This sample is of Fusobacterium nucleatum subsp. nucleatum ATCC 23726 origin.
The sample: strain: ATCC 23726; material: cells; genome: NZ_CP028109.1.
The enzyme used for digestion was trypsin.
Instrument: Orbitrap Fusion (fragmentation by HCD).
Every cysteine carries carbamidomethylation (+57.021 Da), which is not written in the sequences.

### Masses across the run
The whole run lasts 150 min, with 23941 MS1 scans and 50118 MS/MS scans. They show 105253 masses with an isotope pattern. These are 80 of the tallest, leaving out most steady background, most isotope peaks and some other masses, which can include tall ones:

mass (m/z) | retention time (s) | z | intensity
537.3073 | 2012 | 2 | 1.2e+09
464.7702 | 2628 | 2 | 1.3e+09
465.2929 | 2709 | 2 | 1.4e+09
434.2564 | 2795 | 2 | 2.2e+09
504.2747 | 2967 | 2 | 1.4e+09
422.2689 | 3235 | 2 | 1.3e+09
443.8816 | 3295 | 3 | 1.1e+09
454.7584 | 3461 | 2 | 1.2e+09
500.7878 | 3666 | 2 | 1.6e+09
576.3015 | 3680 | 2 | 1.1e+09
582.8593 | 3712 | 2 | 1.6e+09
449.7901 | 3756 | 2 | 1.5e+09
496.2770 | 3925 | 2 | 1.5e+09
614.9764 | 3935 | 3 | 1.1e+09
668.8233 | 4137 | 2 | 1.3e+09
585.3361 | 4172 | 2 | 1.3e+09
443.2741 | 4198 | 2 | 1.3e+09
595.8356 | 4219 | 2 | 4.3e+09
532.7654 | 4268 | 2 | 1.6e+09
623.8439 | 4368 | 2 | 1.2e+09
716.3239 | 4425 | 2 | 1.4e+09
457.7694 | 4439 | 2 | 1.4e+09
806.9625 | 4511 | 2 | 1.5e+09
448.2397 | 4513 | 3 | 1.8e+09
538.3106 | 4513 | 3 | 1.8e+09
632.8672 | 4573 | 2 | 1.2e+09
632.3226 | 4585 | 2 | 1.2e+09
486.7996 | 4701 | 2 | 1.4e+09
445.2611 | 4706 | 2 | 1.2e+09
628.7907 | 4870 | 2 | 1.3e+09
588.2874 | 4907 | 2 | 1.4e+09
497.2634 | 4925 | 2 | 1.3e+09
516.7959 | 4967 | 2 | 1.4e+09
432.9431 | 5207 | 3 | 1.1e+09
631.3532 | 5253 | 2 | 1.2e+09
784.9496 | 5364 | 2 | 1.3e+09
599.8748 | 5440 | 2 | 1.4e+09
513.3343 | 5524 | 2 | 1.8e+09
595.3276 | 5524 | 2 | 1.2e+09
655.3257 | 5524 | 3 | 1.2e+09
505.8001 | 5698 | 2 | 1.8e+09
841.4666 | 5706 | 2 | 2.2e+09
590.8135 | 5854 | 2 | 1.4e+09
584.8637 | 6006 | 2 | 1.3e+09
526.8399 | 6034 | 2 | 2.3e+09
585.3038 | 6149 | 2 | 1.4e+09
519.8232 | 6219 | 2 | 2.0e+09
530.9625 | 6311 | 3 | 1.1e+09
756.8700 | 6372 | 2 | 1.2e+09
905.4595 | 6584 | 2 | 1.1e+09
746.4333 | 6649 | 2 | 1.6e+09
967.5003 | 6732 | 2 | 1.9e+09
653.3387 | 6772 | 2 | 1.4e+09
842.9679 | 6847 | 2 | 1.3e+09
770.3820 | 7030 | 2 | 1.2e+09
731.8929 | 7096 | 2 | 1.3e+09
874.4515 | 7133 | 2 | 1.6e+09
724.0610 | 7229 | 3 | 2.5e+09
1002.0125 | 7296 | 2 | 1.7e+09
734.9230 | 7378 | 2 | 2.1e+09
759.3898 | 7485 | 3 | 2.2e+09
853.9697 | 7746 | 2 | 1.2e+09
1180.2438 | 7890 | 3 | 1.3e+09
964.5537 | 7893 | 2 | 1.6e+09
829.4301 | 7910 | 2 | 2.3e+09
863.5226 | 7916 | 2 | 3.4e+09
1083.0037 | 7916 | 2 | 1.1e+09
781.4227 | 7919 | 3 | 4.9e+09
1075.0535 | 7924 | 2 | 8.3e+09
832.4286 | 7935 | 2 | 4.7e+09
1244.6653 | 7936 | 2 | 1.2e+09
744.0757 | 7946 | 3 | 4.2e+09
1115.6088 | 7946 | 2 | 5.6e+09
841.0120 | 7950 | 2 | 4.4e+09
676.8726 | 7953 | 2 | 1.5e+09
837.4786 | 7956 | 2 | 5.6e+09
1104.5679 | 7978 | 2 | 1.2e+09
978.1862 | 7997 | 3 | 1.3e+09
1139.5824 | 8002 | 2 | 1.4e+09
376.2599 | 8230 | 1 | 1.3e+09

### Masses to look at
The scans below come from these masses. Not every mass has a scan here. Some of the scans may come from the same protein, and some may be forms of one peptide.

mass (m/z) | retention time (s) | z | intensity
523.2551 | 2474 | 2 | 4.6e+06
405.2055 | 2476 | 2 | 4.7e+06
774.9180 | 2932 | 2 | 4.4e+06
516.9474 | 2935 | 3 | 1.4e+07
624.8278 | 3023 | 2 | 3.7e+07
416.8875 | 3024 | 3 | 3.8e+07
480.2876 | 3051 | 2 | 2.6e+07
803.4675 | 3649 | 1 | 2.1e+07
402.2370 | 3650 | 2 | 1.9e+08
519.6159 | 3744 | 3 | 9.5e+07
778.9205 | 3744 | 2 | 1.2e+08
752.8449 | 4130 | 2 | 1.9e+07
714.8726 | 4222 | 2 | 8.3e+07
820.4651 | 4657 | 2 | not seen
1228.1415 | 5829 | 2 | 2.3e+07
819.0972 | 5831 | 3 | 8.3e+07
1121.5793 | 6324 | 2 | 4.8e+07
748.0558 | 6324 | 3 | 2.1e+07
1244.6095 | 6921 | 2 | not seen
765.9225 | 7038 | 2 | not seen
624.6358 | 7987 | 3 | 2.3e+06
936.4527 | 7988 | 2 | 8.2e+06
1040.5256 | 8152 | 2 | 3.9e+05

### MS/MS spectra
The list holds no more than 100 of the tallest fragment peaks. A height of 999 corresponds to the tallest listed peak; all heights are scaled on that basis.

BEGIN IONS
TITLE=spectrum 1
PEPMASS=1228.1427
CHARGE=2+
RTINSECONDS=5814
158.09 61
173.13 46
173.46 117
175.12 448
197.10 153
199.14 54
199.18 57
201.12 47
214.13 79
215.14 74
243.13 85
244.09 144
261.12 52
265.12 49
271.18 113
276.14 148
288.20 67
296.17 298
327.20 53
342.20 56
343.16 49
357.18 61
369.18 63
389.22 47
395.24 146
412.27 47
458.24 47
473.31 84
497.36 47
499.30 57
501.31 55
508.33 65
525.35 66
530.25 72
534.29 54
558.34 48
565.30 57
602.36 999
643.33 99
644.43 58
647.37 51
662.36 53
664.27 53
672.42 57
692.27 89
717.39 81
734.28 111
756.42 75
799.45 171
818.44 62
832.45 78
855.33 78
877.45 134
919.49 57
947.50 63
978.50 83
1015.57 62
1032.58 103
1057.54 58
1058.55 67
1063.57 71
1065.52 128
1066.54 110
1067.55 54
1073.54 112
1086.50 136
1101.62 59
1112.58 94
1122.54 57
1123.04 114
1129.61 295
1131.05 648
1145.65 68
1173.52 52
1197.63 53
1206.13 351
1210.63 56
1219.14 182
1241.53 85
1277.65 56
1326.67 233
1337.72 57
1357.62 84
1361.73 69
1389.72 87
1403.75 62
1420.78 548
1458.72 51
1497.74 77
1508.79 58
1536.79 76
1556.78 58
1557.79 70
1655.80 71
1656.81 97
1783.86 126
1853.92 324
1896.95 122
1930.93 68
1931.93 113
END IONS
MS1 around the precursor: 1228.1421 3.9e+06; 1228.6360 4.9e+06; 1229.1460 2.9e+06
Interpreted peaks: y1+ +R 175.12, y2+ +L 288.20, y5+ +AAA 501.31, y6+ +T 602.36, y7+ +D 717.39, y8+ +T 818.44, y9+ +T 919.49, y10+ +F 1066.54, y12+ +PY 1326.67, y14+ +GN 1497.74, y16+ +GT 1655.80, y18+ +GA 1783.86, y19+ +F 1930.93, b2+ +GR 214.13, b4+ +VV 412.27, b5+ +I 525.35, b6+ +F 672.42, b11+ 1015.57, b12+ +N 1129.61, b12++ 565.30, b14+ +PY 1389.72, b15+ +F 1536.79, b18+ +TTD 1853.92, y1-NH3+ 158.09, y2-NH3+ 271.18, b2-NH3+ 197.10, b3-NH3+ 296.17, b4-NH3+ 395.24, b5-NH3+ 508.33, b12-NH3+ 1112.58, a5+ 497.36, a6+ 644.43, a12+ 1101.62, a14+ 1361.73, p-H2O++ 1219.14, internal VV 199.14, internal PY 261.12, internal FGA 276.14, internal AAAL 327.20, internal IFGA 389.22, y16+ isotope 1656.81, y19+ isotope 1931.93
Proposed sequence: GRVVIFGAGTGNPYFTTDTAAALR (prob. 99%)
Source protein: Uridylate kinase (pyrH, Q8R6G5)

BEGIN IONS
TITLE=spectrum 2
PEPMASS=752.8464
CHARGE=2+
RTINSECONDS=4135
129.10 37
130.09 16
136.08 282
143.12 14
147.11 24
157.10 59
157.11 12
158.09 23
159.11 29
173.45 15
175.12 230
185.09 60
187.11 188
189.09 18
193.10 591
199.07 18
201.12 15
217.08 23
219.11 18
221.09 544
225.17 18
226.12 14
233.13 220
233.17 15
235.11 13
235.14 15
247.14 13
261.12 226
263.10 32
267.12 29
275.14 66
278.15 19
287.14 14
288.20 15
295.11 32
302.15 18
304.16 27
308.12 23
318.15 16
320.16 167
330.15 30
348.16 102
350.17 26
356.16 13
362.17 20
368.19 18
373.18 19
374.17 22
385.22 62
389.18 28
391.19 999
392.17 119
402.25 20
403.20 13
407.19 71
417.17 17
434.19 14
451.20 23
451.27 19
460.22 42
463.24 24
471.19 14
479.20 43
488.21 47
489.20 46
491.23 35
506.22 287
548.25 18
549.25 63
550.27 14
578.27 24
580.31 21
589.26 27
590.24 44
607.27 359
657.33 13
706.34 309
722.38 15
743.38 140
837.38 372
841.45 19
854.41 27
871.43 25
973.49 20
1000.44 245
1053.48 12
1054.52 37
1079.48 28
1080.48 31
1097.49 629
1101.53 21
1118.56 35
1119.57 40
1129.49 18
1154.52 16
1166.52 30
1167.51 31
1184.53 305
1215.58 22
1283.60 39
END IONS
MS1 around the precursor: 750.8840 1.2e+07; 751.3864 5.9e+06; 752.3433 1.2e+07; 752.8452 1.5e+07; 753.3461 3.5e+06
Interpreted peaks: no assignments
Proposed sequence: no confident match
Several fragments fit a peptide of similar m/z: GYVSPYMVTDSER/2 at m/z 752.34, with y1+ 175.12, b2+ 221.09, y2+ 304.16, b3+ 320.16, y3+ 391.19, b4+ 407.19, y4+ 506.22, y5+ 607.27, y6+ 706.34, y7+ 837.38, y8+ 1000.44, y9+ 1097.49, y10+ 1184.53, y11+ 1283.60

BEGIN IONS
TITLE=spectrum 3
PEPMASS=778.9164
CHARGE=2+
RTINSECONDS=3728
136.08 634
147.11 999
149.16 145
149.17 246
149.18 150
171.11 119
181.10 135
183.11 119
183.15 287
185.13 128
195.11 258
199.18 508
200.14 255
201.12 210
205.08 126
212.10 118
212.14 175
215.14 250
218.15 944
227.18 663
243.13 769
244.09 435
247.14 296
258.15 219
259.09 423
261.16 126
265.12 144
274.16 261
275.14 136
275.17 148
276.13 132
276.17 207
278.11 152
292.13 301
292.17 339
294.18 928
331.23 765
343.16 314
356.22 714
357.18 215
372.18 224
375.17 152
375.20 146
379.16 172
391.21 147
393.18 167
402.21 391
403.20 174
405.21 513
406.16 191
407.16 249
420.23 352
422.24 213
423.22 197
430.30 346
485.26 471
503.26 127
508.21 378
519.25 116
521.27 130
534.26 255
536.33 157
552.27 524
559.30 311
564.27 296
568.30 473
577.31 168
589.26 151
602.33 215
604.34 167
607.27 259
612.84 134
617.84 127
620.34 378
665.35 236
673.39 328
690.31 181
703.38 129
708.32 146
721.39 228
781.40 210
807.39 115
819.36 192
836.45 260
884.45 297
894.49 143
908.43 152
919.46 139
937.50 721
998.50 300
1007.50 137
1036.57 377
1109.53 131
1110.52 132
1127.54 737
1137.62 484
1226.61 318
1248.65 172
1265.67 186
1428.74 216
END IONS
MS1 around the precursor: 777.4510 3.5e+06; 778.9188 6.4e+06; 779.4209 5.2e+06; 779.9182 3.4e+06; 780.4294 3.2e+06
Interpreted peaks: y1+ +K 147.11, y2+ +A 218.15, y3+ +L 331.23, y4+ +V 430.30, y6+ +NE 673.39, y7+ +Y 836.45, y8+ +T 937.50, y9+ +V 1036.57, y10+ +T 1137.62, y11+ +Q 1265.67, y12+ +Y 1428.74, b2+ +KY 292.17, b3+ +Q 420.23, b4+ +T 521.27, b5+ +V 620.34, b6+ +T 721.39, b7+ +Y 884.45, b8+ +N 998.50, b9+ +E 1127.54, b9++ 564.27, b10+ +V 1226.61, y2-H2O+ 200.14, y2-NH3+ 201.12, y11-NH3+ 1248.65, b2-H2O+ 274.16, b2-NH3+ 275.14, b3-H2O+ 402.21, b3-NH3+ 403.20, b4-H2O+ 503.26, b5-H2O+ 602.33, b6-H2O+ 703.38, b9-H2O+ 1109.53, b9-NH3+ 1110.52, internal LA 185.13, internal NE 244.09, internal TY 265.12, internal YN 278.11, internal YQ 292.13, internal NEV 343.16, internal YQT-H2O 375.17, internal TYN 379.16, internal YQT 393.18, internal YNE 407.16, internal TYNE 508.21, imm Y 136.08
Proposed sequence: KYQTVTYNEVLAK (prob. 90%)
Source protein: Uridylate kinase (pyrH, Q8R6G5)

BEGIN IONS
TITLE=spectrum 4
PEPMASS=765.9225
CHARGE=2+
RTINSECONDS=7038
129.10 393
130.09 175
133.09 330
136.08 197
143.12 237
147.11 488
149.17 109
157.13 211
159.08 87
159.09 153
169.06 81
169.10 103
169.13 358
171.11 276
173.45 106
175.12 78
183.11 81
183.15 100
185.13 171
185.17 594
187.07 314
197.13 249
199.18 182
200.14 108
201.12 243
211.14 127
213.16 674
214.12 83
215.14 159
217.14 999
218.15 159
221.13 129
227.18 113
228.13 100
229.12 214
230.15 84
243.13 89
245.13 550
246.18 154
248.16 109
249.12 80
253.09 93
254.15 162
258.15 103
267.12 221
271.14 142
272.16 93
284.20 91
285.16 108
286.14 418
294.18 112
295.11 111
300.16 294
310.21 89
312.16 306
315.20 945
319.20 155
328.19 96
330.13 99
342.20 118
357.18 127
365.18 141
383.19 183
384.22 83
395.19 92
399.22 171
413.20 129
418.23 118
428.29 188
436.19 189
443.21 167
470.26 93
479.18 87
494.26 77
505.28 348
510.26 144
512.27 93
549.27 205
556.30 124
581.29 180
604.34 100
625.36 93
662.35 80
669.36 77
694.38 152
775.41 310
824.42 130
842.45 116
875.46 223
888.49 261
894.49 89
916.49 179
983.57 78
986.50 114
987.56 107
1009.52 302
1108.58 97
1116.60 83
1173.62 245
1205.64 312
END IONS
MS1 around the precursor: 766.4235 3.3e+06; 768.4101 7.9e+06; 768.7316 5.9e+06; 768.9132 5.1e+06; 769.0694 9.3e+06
Interpreted peaks: y1+ +K 147.11, y2+ +T 248.16, y3+ +A 319.20, y4+ +W 505.28, y5+ +V 604.34, y7+ +GN 775.41, y8+ +I 888.49, y9+ +V 987.56, y10+ +E 1116.60, y11+ +G 1173.62, b2+ +ML 245.13, y1-H2O+ 129.10, y1-NH3+ 130.09, y2-H2O+ 230.15, a2+ 217.14, internal GNV 271.14, internal LIG 284.20, internal IGN 285.16, internal GEV 286.14, internal IGE 300.16, internal EVI 342.20, internal VIGN 384.22, internal IGEV 399.22, imm W 159.09
Proposed sequence: MLIGEVIGNVWATK (prob. 99%)
Source protein: Ethanolamine utilization protein EutN/carboxysome structural protein Ccml (eutN, D5RF30)

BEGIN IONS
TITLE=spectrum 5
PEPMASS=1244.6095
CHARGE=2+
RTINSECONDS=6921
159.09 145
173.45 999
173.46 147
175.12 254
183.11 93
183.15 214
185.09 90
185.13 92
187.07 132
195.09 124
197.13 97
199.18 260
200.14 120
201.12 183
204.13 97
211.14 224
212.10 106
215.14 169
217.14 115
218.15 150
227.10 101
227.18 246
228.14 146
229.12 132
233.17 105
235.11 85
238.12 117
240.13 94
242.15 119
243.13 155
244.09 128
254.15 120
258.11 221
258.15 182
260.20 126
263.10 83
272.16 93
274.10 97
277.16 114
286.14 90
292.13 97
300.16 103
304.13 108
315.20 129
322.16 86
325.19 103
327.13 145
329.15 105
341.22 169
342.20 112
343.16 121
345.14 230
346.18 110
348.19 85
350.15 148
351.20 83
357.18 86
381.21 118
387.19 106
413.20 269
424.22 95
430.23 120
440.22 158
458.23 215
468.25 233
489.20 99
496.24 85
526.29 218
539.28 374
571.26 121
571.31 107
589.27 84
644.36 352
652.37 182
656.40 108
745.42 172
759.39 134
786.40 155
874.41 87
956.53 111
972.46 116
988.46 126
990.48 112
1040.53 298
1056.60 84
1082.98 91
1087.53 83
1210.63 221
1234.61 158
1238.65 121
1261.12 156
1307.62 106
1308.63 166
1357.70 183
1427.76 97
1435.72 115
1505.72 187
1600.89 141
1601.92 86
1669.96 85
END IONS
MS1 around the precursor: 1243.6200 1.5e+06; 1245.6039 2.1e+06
Interpreted peaks: y2+ +AK 218.15, y3+ +Y 381.21, y4+ +S 468.25, y5+ +A 539.28, y6+ +I 652.37, y10+ 1040.53, y12+ +GI 1210.63, y13+ +F 1357.70, b2+ +LS 201.12, b3+ +G 258.15, b4+ +E 387.19, b5+ +A 458.23, b6+ +L 571.31, y2-H2O+ 200.14, b2-H2O+ 183.11, b3-H2O+ 240.13, b5-H2O+ 440.22, a5+ 430.23, internal IAS-H2O 254.15, internal GEA 258.11, internal IAS 272.16, internal SGE 274.10, internal SGEA 345.14
Proposed sequence: LSGEALMGDQEFGISSDVIASYAK (prob. 90%)
Source protein: Uridylate kinase (pyrH, Q8R6G5)

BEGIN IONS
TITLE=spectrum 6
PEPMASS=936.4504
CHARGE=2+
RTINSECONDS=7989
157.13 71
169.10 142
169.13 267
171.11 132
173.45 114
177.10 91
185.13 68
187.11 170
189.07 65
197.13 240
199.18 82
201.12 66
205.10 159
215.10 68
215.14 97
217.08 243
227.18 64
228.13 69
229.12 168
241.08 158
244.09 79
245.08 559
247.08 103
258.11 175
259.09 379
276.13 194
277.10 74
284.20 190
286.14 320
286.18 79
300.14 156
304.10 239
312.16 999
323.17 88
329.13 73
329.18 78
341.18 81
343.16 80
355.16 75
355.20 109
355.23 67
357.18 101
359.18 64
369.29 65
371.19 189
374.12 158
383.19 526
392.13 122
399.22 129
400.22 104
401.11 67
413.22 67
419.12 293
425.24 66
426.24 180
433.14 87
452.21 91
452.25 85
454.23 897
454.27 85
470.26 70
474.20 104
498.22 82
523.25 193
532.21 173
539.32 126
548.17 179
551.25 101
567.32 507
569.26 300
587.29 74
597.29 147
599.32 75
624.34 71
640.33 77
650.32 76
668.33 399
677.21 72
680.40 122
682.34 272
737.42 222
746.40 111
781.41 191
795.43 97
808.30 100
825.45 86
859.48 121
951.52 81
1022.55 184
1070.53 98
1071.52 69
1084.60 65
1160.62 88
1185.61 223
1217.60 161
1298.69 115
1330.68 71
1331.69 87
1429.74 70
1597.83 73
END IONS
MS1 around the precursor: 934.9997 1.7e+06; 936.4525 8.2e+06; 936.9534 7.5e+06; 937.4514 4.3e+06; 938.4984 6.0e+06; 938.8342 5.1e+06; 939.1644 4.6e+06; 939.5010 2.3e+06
Interpreted peaks: y2+ +EE 277.10, y3+ +D 392.13, y7+ 808.30, b2+ +DV 215.10, b3+ +P 312.16, b6+ +VDA 597.29, b7+ +A 668.33, b8+ +I 781.41, b10+ +IG 951.52, y2-H2O+ 259.09, y3-H2O+ 374.12, y6-H2O+ 677.21, b7-H2O+ 650.32, a2+ 187.11, a7+ 640.33
Proposed sequence: DVPVDAAIIGIIDGMDEE (prob. 99%)
Source protein: Ethanolamine utilization protein EutN/carboxysome structural protein Ccml (eutN, D5RF30)
Likely interfering peptide: GFAIGSAALTALSLFAAYK/2 at m/z 936.52, with b2+ 205.10, b3+ 276.13, y4+ 452.25, y5+ 599.32, y10+ 1084.60

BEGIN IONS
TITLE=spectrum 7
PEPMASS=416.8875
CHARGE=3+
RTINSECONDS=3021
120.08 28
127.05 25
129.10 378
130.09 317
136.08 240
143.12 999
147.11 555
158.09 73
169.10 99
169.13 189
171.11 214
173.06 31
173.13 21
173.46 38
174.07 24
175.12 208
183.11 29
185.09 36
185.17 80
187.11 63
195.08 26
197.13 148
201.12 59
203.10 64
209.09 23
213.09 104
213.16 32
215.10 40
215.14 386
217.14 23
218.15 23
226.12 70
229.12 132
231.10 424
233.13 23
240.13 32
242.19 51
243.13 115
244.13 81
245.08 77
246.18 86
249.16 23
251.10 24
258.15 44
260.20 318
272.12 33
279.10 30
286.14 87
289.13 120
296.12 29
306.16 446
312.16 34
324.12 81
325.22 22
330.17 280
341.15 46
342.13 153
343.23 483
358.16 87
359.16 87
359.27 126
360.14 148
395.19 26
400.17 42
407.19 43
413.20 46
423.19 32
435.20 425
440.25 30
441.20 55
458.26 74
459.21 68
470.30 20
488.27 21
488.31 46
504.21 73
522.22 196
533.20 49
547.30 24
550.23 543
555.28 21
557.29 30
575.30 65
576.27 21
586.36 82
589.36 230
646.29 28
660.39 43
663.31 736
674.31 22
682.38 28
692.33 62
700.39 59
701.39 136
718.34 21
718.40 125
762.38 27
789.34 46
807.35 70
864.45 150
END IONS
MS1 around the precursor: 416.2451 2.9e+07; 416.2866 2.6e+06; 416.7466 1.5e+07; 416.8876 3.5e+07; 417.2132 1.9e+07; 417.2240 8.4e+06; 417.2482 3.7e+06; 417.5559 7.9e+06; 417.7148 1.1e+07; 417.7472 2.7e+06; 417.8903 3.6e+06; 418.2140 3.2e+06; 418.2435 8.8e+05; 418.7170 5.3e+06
Interpreted peaks: y1+ +K 147.11, y2+ +V 246.18, y3+ +P 343.23, y4+ +D 458.26, y5+ +K 586.36, y6+ +D 701.39, y7+ +Y 864.45, y10++ +DGI 575.30, b2+ +VD 215.10, b3+ +G 272.12, y1-H2O+ 129.10, y1-NH3+ 130.09, y3-H2O+ 325.22, y4-H2O+ 440.25, a2+ 187.11, a3+ 244.13, internal DGI 286.14, internal DPV 312.16, internal DKD 359.16, internal YDK 407.19, internal YDKD 522.22, imm Y 136.08
Proposed sequence: VDGIYDKDPVK (prob. 99%)
Source protein: Uridylate kinase (pyrH, Q8R6G5)
Likely interfering peptide: AVIDEMR/2 at m/z 417.21, with b2+ 171.11, y1+ 175.12, y2+ 306.16, y3+ 435.20, y4+ 550.23, y5+ 663.31, y6+ 762.38

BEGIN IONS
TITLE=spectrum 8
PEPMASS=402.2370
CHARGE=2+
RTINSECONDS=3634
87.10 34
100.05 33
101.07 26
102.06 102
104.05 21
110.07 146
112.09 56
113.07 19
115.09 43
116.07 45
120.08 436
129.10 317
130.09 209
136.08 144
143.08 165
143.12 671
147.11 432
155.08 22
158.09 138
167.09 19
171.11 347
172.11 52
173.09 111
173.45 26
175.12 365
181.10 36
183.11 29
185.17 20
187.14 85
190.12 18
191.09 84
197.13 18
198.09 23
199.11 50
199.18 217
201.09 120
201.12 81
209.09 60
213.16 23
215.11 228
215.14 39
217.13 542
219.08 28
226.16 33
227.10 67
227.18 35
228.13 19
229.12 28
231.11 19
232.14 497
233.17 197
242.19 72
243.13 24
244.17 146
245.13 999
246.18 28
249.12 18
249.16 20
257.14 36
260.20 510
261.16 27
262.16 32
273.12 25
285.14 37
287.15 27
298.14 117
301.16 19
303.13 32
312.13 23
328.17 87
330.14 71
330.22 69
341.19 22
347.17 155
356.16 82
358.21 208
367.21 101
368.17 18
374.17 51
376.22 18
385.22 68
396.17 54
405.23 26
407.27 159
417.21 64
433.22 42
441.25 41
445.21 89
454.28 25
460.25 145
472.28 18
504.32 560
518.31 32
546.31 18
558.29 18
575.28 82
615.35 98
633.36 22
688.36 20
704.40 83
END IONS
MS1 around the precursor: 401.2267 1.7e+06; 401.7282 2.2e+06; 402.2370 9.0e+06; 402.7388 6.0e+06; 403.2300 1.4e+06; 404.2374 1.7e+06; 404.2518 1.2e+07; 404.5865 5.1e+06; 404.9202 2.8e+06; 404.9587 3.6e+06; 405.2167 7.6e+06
Interpreted peaks: y1+ +K 147.11, y2+ +I 260.20, y3+ +F 407.27, y4+ +P 504.32, y5+ +E 633.36, y6+ +A 704.40, b2+ +VA 171.11, y1-H2O+ 129.10, y1-NH3+ 130.09, y2-H2O+ 242.19, y5-H2O+ 615.35, a2+ 143.12, internal AEP 298.14, internal EPF-H2O 356.16, internal PFI 358.21, internal EPF 374.17, internal AEPF 445.21, imm E 102.06, imm F 120.08
Proposed sequence: VAEPFIK (prob. 99%)
Source protein: Uridylate kinase (pyrH, Q8R6G5)

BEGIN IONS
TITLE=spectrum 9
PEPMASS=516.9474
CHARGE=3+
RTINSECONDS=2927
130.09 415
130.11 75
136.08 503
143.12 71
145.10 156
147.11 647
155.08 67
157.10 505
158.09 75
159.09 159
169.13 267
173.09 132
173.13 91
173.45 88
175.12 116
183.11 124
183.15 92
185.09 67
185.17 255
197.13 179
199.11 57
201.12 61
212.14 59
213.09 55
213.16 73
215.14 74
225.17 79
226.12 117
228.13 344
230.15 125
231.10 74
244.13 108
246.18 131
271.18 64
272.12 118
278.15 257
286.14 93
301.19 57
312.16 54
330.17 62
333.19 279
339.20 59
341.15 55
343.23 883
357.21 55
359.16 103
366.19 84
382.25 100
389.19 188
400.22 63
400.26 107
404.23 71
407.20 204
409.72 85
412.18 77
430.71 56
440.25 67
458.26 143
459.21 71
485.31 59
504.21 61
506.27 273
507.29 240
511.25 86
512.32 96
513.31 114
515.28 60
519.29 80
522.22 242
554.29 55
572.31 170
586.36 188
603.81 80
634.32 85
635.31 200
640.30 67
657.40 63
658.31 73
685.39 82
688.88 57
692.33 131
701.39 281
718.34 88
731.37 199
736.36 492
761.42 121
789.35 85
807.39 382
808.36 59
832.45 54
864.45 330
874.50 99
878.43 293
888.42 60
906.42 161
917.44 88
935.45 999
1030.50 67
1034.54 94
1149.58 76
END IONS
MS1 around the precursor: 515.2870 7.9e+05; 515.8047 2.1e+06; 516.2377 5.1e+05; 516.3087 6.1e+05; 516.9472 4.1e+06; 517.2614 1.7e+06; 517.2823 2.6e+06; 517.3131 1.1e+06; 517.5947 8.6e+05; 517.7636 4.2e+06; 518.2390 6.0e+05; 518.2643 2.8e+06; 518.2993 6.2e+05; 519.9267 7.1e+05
Compared with scan 7, the neutral mass is about 300.18 Da heavier. Shared peaks include that scan's y1+, y2+, y3+, y4+, y5+, y6+ and y7+. Shifted by that mass: scan 7's b2+ to 515.28 (b5+ here), b3+ to 572.31 (b6+ here).
Interpreted peaks: y1+ +K 147.11, y2+ +V 246.18, y3+ +P 343.23, y4+ +D 458.26, y5+ +K 586.36, y6+ +D 701.39, y7+ +Y 864.45, y10+ +DGI 1149.58, y12++ +KV 688.88, b2+ +AT 173.09, b3+ +K 301.19, b4+ +V 400.26, b5+ +D 515.28, b6+ +G 572.31, b7+ +I 685.39, b11++ 603.81, y1-NH3+ 130.09, y4-H2O+ 440.25, b2-H2O+ 155.08, b4-H2O+ 382.25, b6-H2O+ 554.29, a2+ 145.10, a7+ 657.40, internal VDG 272.12, internal DGI 286.14, internal DPV 312.16, internal DKD 359.16, internal KVDG 400.22, internal YDK 407.20, internal YDKD 522.22, imm Y 136.08
Proposed sequence: ATKVDGIYDKDPVK (prob. 99%)
Source protein: Uridylate kinase (pyrH, Q8R6G5)

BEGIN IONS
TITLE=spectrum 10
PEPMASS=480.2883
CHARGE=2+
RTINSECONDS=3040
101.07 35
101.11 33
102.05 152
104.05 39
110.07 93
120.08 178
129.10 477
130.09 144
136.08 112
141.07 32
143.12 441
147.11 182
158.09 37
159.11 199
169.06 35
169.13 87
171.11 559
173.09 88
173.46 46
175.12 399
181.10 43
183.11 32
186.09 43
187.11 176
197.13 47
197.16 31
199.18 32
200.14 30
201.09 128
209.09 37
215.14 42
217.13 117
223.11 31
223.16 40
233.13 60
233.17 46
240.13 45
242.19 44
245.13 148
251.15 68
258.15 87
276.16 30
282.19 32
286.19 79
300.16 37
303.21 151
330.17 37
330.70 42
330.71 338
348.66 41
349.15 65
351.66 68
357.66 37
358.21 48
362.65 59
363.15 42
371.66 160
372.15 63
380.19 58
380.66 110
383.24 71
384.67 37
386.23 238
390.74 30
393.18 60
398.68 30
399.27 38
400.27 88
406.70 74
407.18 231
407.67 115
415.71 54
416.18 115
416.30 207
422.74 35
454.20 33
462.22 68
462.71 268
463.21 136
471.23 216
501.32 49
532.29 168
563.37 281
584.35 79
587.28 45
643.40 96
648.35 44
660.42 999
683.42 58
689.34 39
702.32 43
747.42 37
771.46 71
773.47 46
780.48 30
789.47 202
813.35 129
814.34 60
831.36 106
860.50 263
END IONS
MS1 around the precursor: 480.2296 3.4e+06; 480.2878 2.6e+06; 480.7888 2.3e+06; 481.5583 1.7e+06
Compared with scan 8, the neutral mass is about 156.10 Da heavier. Shared peaks include scan 8's b2+. Moved by the same mass: that scan's y1+ to 303.21 (y2+ here), y2+ to 416.30 (y3+ here), y3+ to 563.37 (y4+ here), y4+ to 660.42 (y5+ here), y5+ to 789.47 (y6+ here).
Interpreted peaks: y1+ +R 175.12, y2+ +K 303.21, y3+ +I 416.30, y4+ +F 563.37, y4++ 282.19, y5+ +P 660.42, y5++ 330.71, y6+ +E 789.47, y7+ +A 860.50, b2+ +VA 171.11, b3+ +E 300.16, y1-NH3+ 158.09, y2-NH3+ 286.19, y3-NH3+ 399.27, y5-NH3+ 643.40, y6-H2O+ 771.46, y6-H2O++ 386.23, a2+ 143.12, internal AE-CO 173.09, internal AE 201.09, internal PF-CO 217.13, internal IK 242.19, internal PF 245.13, internal PFI 358.21, imm K 101.11, imm E 102.05, imm F 120.08
Proposed sequence: VAEPFIKR (prob. 99%)
Source protein: Uridylate kinase (pyrH, Q8R6G5)

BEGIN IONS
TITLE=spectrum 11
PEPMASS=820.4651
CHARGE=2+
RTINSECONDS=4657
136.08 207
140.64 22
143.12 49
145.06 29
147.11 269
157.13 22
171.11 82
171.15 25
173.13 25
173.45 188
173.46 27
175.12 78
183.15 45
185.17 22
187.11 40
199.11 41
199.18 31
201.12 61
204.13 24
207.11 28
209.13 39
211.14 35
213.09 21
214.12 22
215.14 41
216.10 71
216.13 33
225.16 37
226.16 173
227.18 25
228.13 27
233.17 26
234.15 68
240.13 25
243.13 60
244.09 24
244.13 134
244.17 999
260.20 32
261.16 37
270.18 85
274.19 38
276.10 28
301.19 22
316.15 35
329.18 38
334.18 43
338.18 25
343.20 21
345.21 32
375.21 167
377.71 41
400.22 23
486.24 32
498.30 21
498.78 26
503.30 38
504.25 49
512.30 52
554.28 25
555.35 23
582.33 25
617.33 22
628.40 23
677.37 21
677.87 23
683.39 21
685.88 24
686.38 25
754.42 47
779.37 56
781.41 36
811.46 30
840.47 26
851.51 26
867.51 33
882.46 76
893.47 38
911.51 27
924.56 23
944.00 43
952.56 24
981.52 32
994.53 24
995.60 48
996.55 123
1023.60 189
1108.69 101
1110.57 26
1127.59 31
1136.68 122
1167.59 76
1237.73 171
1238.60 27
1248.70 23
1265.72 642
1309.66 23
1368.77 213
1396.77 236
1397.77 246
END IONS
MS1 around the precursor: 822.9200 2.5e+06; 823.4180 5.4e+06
Interpreted peaks: y1+ +K 147.11, y2+ +P 244.17, y3+ +M 375.21, y4+ +E 504.25, y5+ +I 617.33, y12++ 685.88, b2+ +LG 171.11, b3+ +V 270.18, b8+ 851.51, b9+ +T 952.56, b10+ +A 1023.60, b10++ 512.30, b11+ +I 1136.68, b12+ +E 1265.72, b13+ +M 1396.77, y2-H2O+ 226.16, y4-H2O+ 486.24, y12-NH3++ 677.37, b10-H2O++ 503.30, b12-NH3+ 1248.70, a2+ 143.12, a9+ 924.56, a10+ 995.60, a11+ 1108.69, a12+ 1237.73, a13+ 1368.77, p-H2O++ 811.46, internal PT 199.11, internal IE-CO 215.14, internal VQ 228.13, internal IE 243.13, internal VQT 329.18, internal VQTA 400.22, internal PTRVQT 683.39, y12-NH3++ isotope 677.87, y12++ isotope 686.38, b13+ isotope 1397.77
Proposed sequence: LGVPTRVQTAIEMPK (prob. 99%)
Source protein: Uridylate kinase (pyrH, Q8R6G5)

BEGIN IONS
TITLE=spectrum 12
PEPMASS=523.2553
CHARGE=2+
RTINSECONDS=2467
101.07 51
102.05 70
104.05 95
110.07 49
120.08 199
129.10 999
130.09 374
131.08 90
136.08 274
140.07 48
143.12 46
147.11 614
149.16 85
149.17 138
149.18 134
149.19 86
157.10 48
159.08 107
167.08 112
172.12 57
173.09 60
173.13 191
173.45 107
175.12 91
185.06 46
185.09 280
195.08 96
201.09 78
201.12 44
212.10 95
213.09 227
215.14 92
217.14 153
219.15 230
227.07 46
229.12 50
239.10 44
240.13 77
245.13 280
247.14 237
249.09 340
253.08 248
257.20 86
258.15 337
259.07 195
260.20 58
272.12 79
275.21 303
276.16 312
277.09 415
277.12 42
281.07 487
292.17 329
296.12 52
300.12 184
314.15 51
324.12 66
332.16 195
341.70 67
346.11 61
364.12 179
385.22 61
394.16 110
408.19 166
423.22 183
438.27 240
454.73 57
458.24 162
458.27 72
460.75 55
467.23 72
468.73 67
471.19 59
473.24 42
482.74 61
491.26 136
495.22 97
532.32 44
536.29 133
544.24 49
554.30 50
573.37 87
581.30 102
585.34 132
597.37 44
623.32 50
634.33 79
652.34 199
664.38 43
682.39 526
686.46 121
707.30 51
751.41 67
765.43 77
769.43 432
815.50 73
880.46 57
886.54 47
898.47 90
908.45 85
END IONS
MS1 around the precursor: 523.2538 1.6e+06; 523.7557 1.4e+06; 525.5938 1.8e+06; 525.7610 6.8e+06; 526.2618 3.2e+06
Interpreted peaks: y1+ +K 147.11, y2+ +K 275.21, y3+ +Y 438.27, y4+ +F 585.34, y5+ +P 682.39, y5++ 341.70, y6+ +S 769.43, y6++ 385.22, y7+ +E 898.47, b2+ +M[Oxidation]E 277.09, b3+ +S 364.12, y1-H2O+ 129.10, y1-NH3+ 130.09, y2-H2O+ 257.20, y6-H2O+ 751.41, y7-H2O+ 880.46, b2-CH4SO+ 213.09, b2-H2O+ 259.07, b3-CH4SO+ 300.12, b3-H2O+ 346.11, b5-CH4SO+ 544.24, b6-CH4SO+ 707.30, a2+ 249.09, p-CH4SO++ 491.26, internal SPF-H2O 314.15, internal SPF 332.16, internal PFY 408.19, internal SPFY 495.22, internal PFYK 536.29, imm E 102.05, imm M 104.05, imm F 120.08, imm Y 136.08
Proposed sequence: M[Oxidation]ESPFYKK (prob. 99%)
Source protein: Uridylate kinase (pyrH, Q8R6G5)

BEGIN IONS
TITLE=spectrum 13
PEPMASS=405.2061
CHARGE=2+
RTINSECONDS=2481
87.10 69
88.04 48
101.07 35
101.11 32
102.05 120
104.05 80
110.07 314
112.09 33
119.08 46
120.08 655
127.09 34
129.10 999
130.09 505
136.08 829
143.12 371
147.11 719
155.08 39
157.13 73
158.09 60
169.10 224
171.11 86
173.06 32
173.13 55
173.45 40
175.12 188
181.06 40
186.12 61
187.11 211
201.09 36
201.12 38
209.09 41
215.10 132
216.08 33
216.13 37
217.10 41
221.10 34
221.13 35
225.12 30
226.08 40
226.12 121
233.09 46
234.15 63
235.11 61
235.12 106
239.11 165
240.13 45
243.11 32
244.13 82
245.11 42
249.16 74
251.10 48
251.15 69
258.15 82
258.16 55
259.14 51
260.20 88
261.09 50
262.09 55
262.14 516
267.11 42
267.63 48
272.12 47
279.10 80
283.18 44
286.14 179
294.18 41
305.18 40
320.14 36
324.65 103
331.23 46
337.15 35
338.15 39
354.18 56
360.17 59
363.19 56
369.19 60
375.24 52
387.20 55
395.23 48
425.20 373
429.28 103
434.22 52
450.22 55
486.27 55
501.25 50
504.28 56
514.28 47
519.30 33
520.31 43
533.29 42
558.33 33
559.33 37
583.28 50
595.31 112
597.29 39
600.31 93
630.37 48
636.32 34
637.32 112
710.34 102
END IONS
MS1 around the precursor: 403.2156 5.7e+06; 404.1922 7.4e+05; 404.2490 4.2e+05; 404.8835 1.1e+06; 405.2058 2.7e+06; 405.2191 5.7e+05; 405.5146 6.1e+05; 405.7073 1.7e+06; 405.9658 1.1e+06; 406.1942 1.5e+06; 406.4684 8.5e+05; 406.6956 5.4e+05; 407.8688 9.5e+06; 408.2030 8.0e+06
Relative to scan 7, this peptide measures about 439.24 Da lighter. The peaks in common include that scan's b2+, b3+ and y1+. Shifted by that mass: that scan's y6+ to 262.14 (y2+ here), y7+ to 425.20 (y3+ here).
Interpreted peaks: y1+ +K 147.11, y2+ +D 262.14, y3+ +Y 425.20, y5+ +GI 595.31, y6+ +D 710.34, b2+ +VD 215.10, b3+ +G 272.12, y1-H2O+ 129.10, y1-NH3+ 130.09, y2-NH3+ 245.11, a2+ 187.11, a3+ 244.13, internal DGI 286.14, imm D 88.04, imm K 101.11, imm Y 136.08
Proposed sequence: VDGIYDK (prob. 99%)
Source protein: Uridylate kinase (pyrH, Q8R6G5)

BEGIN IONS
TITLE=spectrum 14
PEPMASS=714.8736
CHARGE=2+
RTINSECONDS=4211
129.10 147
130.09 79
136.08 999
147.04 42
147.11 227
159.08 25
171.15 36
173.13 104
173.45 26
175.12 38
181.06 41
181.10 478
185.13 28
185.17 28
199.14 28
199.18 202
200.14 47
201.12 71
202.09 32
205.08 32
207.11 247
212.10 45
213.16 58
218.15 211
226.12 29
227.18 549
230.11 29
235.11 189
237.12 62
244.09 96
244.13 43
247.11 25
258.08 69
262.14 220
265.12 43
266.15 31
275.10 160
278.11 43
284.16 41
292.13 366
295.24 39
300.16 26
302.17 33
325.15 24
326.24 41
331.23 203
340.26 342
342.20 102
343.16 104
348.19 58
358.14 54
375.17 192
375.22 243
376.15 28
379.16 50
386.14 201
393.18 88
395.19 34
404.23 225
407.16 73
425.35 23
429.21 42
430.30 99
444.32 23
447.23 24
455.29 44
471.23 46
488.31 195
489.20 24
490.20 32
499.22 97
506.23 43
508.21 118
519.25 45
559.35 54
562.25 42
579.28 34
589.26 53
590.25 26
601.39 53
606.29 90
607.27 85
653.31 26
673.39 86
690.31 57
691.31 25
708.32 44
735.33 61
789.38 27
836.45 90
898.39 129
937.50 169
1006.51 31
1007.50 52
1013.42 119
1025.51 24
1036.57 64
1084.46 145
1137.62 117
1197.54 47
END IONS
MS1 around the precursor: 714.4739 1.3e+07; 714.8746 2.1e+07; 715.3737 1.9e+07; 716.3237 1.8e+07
Against scan 3, this peptide measures about 128.09 Da lighter. Shared peaks include that scan's y2+, y3+, y4+, y6+, y7+, y8+, y9+ and y10+. Moved by the same mass: that scan's b4+ to 393.18 (b3+ here).
Interpreted peaks: y1+ +K 147.11, y2+ +A 218.15, y3+ +L 331.23, y4+ +V 430.30, y5+ +E 559.35, y6+ +N 673.39, y7+ +Y 836.45, y8+ +T 937.50, y9+ +V 1036.57, y10+ +T 1137.62, b2+ +YQ 292.13, b3+ +T 393.18, y1-H2O+ 129.10, y1-NH3+ 130.09, y2-H2O+ 200.14, y2-NH3+ 201.12, b2-NH3+ 275.10, b3-H2O+ 375.17, b3-NH3+ 376.15, internal TVT-H2O 284.16, internal TVT 302.17, internal NEV-H2O 325.15, internal EVL 342.20, internal NEV 343.16, internal TYN 379.16, internal YNE 407.16, internal YNEV 506.23, internal TYNE 508.21, imm Y 136.08
Proposed sequence: YQTVTYNEVLAK (prob. 99%)
Source protein: Uridylate kinase (pyrH, Q8R6G5)

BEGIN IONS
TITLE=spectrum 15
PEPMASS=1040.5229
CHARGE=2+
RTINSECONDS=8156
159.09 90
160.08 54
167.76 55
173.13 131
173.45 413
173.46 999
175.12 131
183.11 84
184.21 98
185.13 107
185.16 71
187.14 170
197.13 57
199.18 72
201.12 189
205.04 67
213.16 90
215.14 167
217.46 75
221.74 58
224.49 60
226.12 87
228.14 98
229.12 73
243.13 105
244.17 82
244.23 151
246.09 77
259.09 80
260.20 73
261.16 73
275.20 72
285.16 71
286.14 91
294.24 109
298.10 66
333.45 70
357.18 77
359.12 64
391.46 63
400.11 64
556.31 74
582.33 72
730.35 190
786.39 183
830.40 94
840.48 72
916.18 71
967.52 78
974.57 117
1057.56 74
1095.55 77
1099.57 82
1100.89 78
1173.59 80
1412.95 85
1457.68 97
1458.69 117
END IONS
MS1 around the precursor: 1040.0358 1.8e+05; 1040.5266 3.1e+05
Interpreted peaks: no assignments
Proposed sequence: unidentified

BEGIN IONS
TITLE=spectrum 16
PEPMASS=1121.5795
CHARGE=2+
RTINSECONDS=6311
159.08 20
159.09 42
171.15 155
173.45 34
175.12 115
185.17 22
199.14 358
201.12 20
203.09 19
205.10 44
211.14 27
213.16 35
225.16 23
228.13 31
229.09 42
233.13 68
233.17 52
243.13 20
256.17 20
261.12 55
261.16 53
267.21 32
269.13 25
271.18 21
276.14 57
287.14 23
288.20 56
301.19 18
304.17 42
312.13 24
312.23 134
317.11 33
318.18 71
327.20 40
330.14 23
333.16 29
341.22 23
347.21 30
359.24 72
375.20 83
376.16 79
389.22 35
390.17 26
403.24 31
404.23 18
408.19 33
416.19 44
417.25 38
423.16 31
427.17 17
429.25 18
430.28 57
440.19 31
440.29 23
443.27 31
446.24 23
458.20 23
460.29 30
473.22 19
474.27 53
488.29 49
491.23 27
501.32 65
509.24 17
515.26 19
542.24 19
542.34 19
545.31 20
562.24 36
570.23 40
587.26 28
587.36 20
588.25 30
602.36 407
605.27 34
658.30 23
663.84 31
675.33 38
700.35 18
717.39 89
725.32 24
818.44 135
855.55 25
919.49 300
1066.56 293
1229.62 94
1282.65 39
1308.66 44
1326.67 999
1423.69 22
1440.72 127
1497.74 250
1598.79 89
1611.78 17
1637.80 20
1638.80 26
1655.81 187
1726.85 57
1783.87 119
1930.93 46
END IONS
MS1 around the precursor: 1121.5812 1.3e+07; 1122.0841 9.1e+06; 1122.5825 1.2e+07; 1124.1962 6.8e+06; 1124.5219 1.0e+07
Compared with scan 1, the neutral mass is about 213.13 Da lighter. The peaks in common include that scan's y8+, y9+, y10+, y12+, y14+, y16+, y18+ and y19+. Moved by the same mass: scan 1's b4+ to 199.14 (b2+ here), b5+ to 312.23 (b3+ here).
Interpreted peaks: y1+ +R 175.12, y2+ +L 288.20, y3+ +A 359.24, y4+ +A 430.28, y5+ +A 501.32, y6+ +T 602.36, y7+ +D 717.39, y8+ +T 818.44, y9+ +T 919.49, y10+ +F 1066.56, y11+ +Y 1229.62, y12+ +P 1326.67, y12++ 663.84, y13+ +N 1440.72, y14+ +G 1497.74, y15+ +T 1598.79, y16+ +G 1655.81, y17+ +A 1726.85, y18+ +G 1783.87, y19+ +F 1930.93, b2+ +VV 199.14, b3+ +I 312.23, b6+ +FGA 587.36, y2-NH3+ 271.18, y12-H2O+ 1308.66, y13-NH3+ 1423.69, y16-H2O+ 1637.80, y16-NH3+ 1638.80, a2+ 171.15, internal GT 159.08, internal VI-CO 185.17, internal FG 205.10, internal VI 213.16, internal PY-CO 233.13, internal IF-CO 233.17, internal AAL 256.17, internal PY 261.12, internal IF 261.16, internal GNP 269.13, internal FGA 276.14, internal GAGT 287.14, internal IFG 318.18, internal AAAL 327.20, internal GTGN 330.14, internal FGAG 333.16, internal IFGA 389.22, internal PYF 408.19, internal VIFG 417.25, internal PYFT 509.24, internal PYFTTD 725.32
Proposed sequence: VVIFGAGTGNPYFTTDTAAALR (prob. 99%)
Source protein: Uridylate kinase (pyrH, Q8R6G5)

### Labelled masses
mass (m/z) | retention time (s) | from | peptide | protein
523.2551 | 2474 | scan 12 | M[Oxidation]ESPFYKK | pyrH
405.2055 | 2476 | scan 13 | VDGIYDK | pyrH
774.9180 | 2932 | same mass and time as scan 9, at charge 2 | ATKVDGIYDKDPVK | pyrH
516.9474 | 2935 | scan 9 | ATKVDGIYDKDPVK | pyrH
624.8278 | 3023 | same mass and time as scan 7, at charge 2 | VDGIYDKDPVK | pyrH
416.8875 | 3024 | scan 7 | VDGIYDKDPVK | pyrH
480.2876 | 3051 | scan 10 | VAEPFIKR | pyrH
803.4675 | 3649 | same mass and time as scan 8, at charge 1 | VAEPFIK | pyrH
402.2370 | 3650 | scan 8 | VAEPFIK | pyrH
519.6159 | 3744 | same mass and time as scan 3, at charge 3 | KYQTVTYNEVLAK | pyrH
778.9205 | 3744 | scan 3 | KYQTVTYNEVLAK | pyrH
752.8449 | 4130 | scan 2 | unknown | -
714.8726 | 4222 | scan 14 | YQTVTYNEVLAK | pyrH
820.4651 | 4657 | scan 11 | LGVPTRVQTAIEMPK | pyrH
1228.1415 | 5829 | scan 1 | GRVVIFGAGTGNPYFTTDTAAALR | pyrH
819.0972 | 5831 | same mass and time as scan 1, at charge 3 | GRVVIFGAGTGNPYFTTDTAAALR | pyrH
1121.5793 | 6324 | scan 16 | VVIFGAGTGNPYFTTDTAAALR | pyrH
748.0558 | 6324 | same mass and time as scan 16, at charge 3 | VVIFGAGTGNPYFTTDTAAALR | pyrH
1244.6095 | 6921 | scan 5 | LSGEALMGDQEFGISSDVIASYAK | pyrH
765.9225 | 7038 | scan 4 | MLIGEVIGNVWATK | eutN
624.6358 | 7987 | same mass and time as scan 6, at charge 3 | DVPVDAAIIGIIDGMDEE | eutN
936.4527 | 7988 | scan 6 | DVPVDAAIIGIIDGMDEE | eutN
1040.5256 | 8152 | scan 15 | unknown | -

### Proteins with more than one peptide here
- Scans 1, 3, 5, 7, 8, 9, 10, 11, 12, 13, 14 and 16: 12 peptides of Uridylate kinase (pyrH, Q8R6G5). These scans cover residues 1-8, 13-36, 95-117, 126-149, 161-174 and 180-192 of its 239 residues.
- Scans 4 and 6: 2 peptides of Ethanolamine utilization protein EutN/carboxysome structural protein Ccml (eutN, D5RF30). These scans cover residues 1-14 and 65-82 of its 82 residues.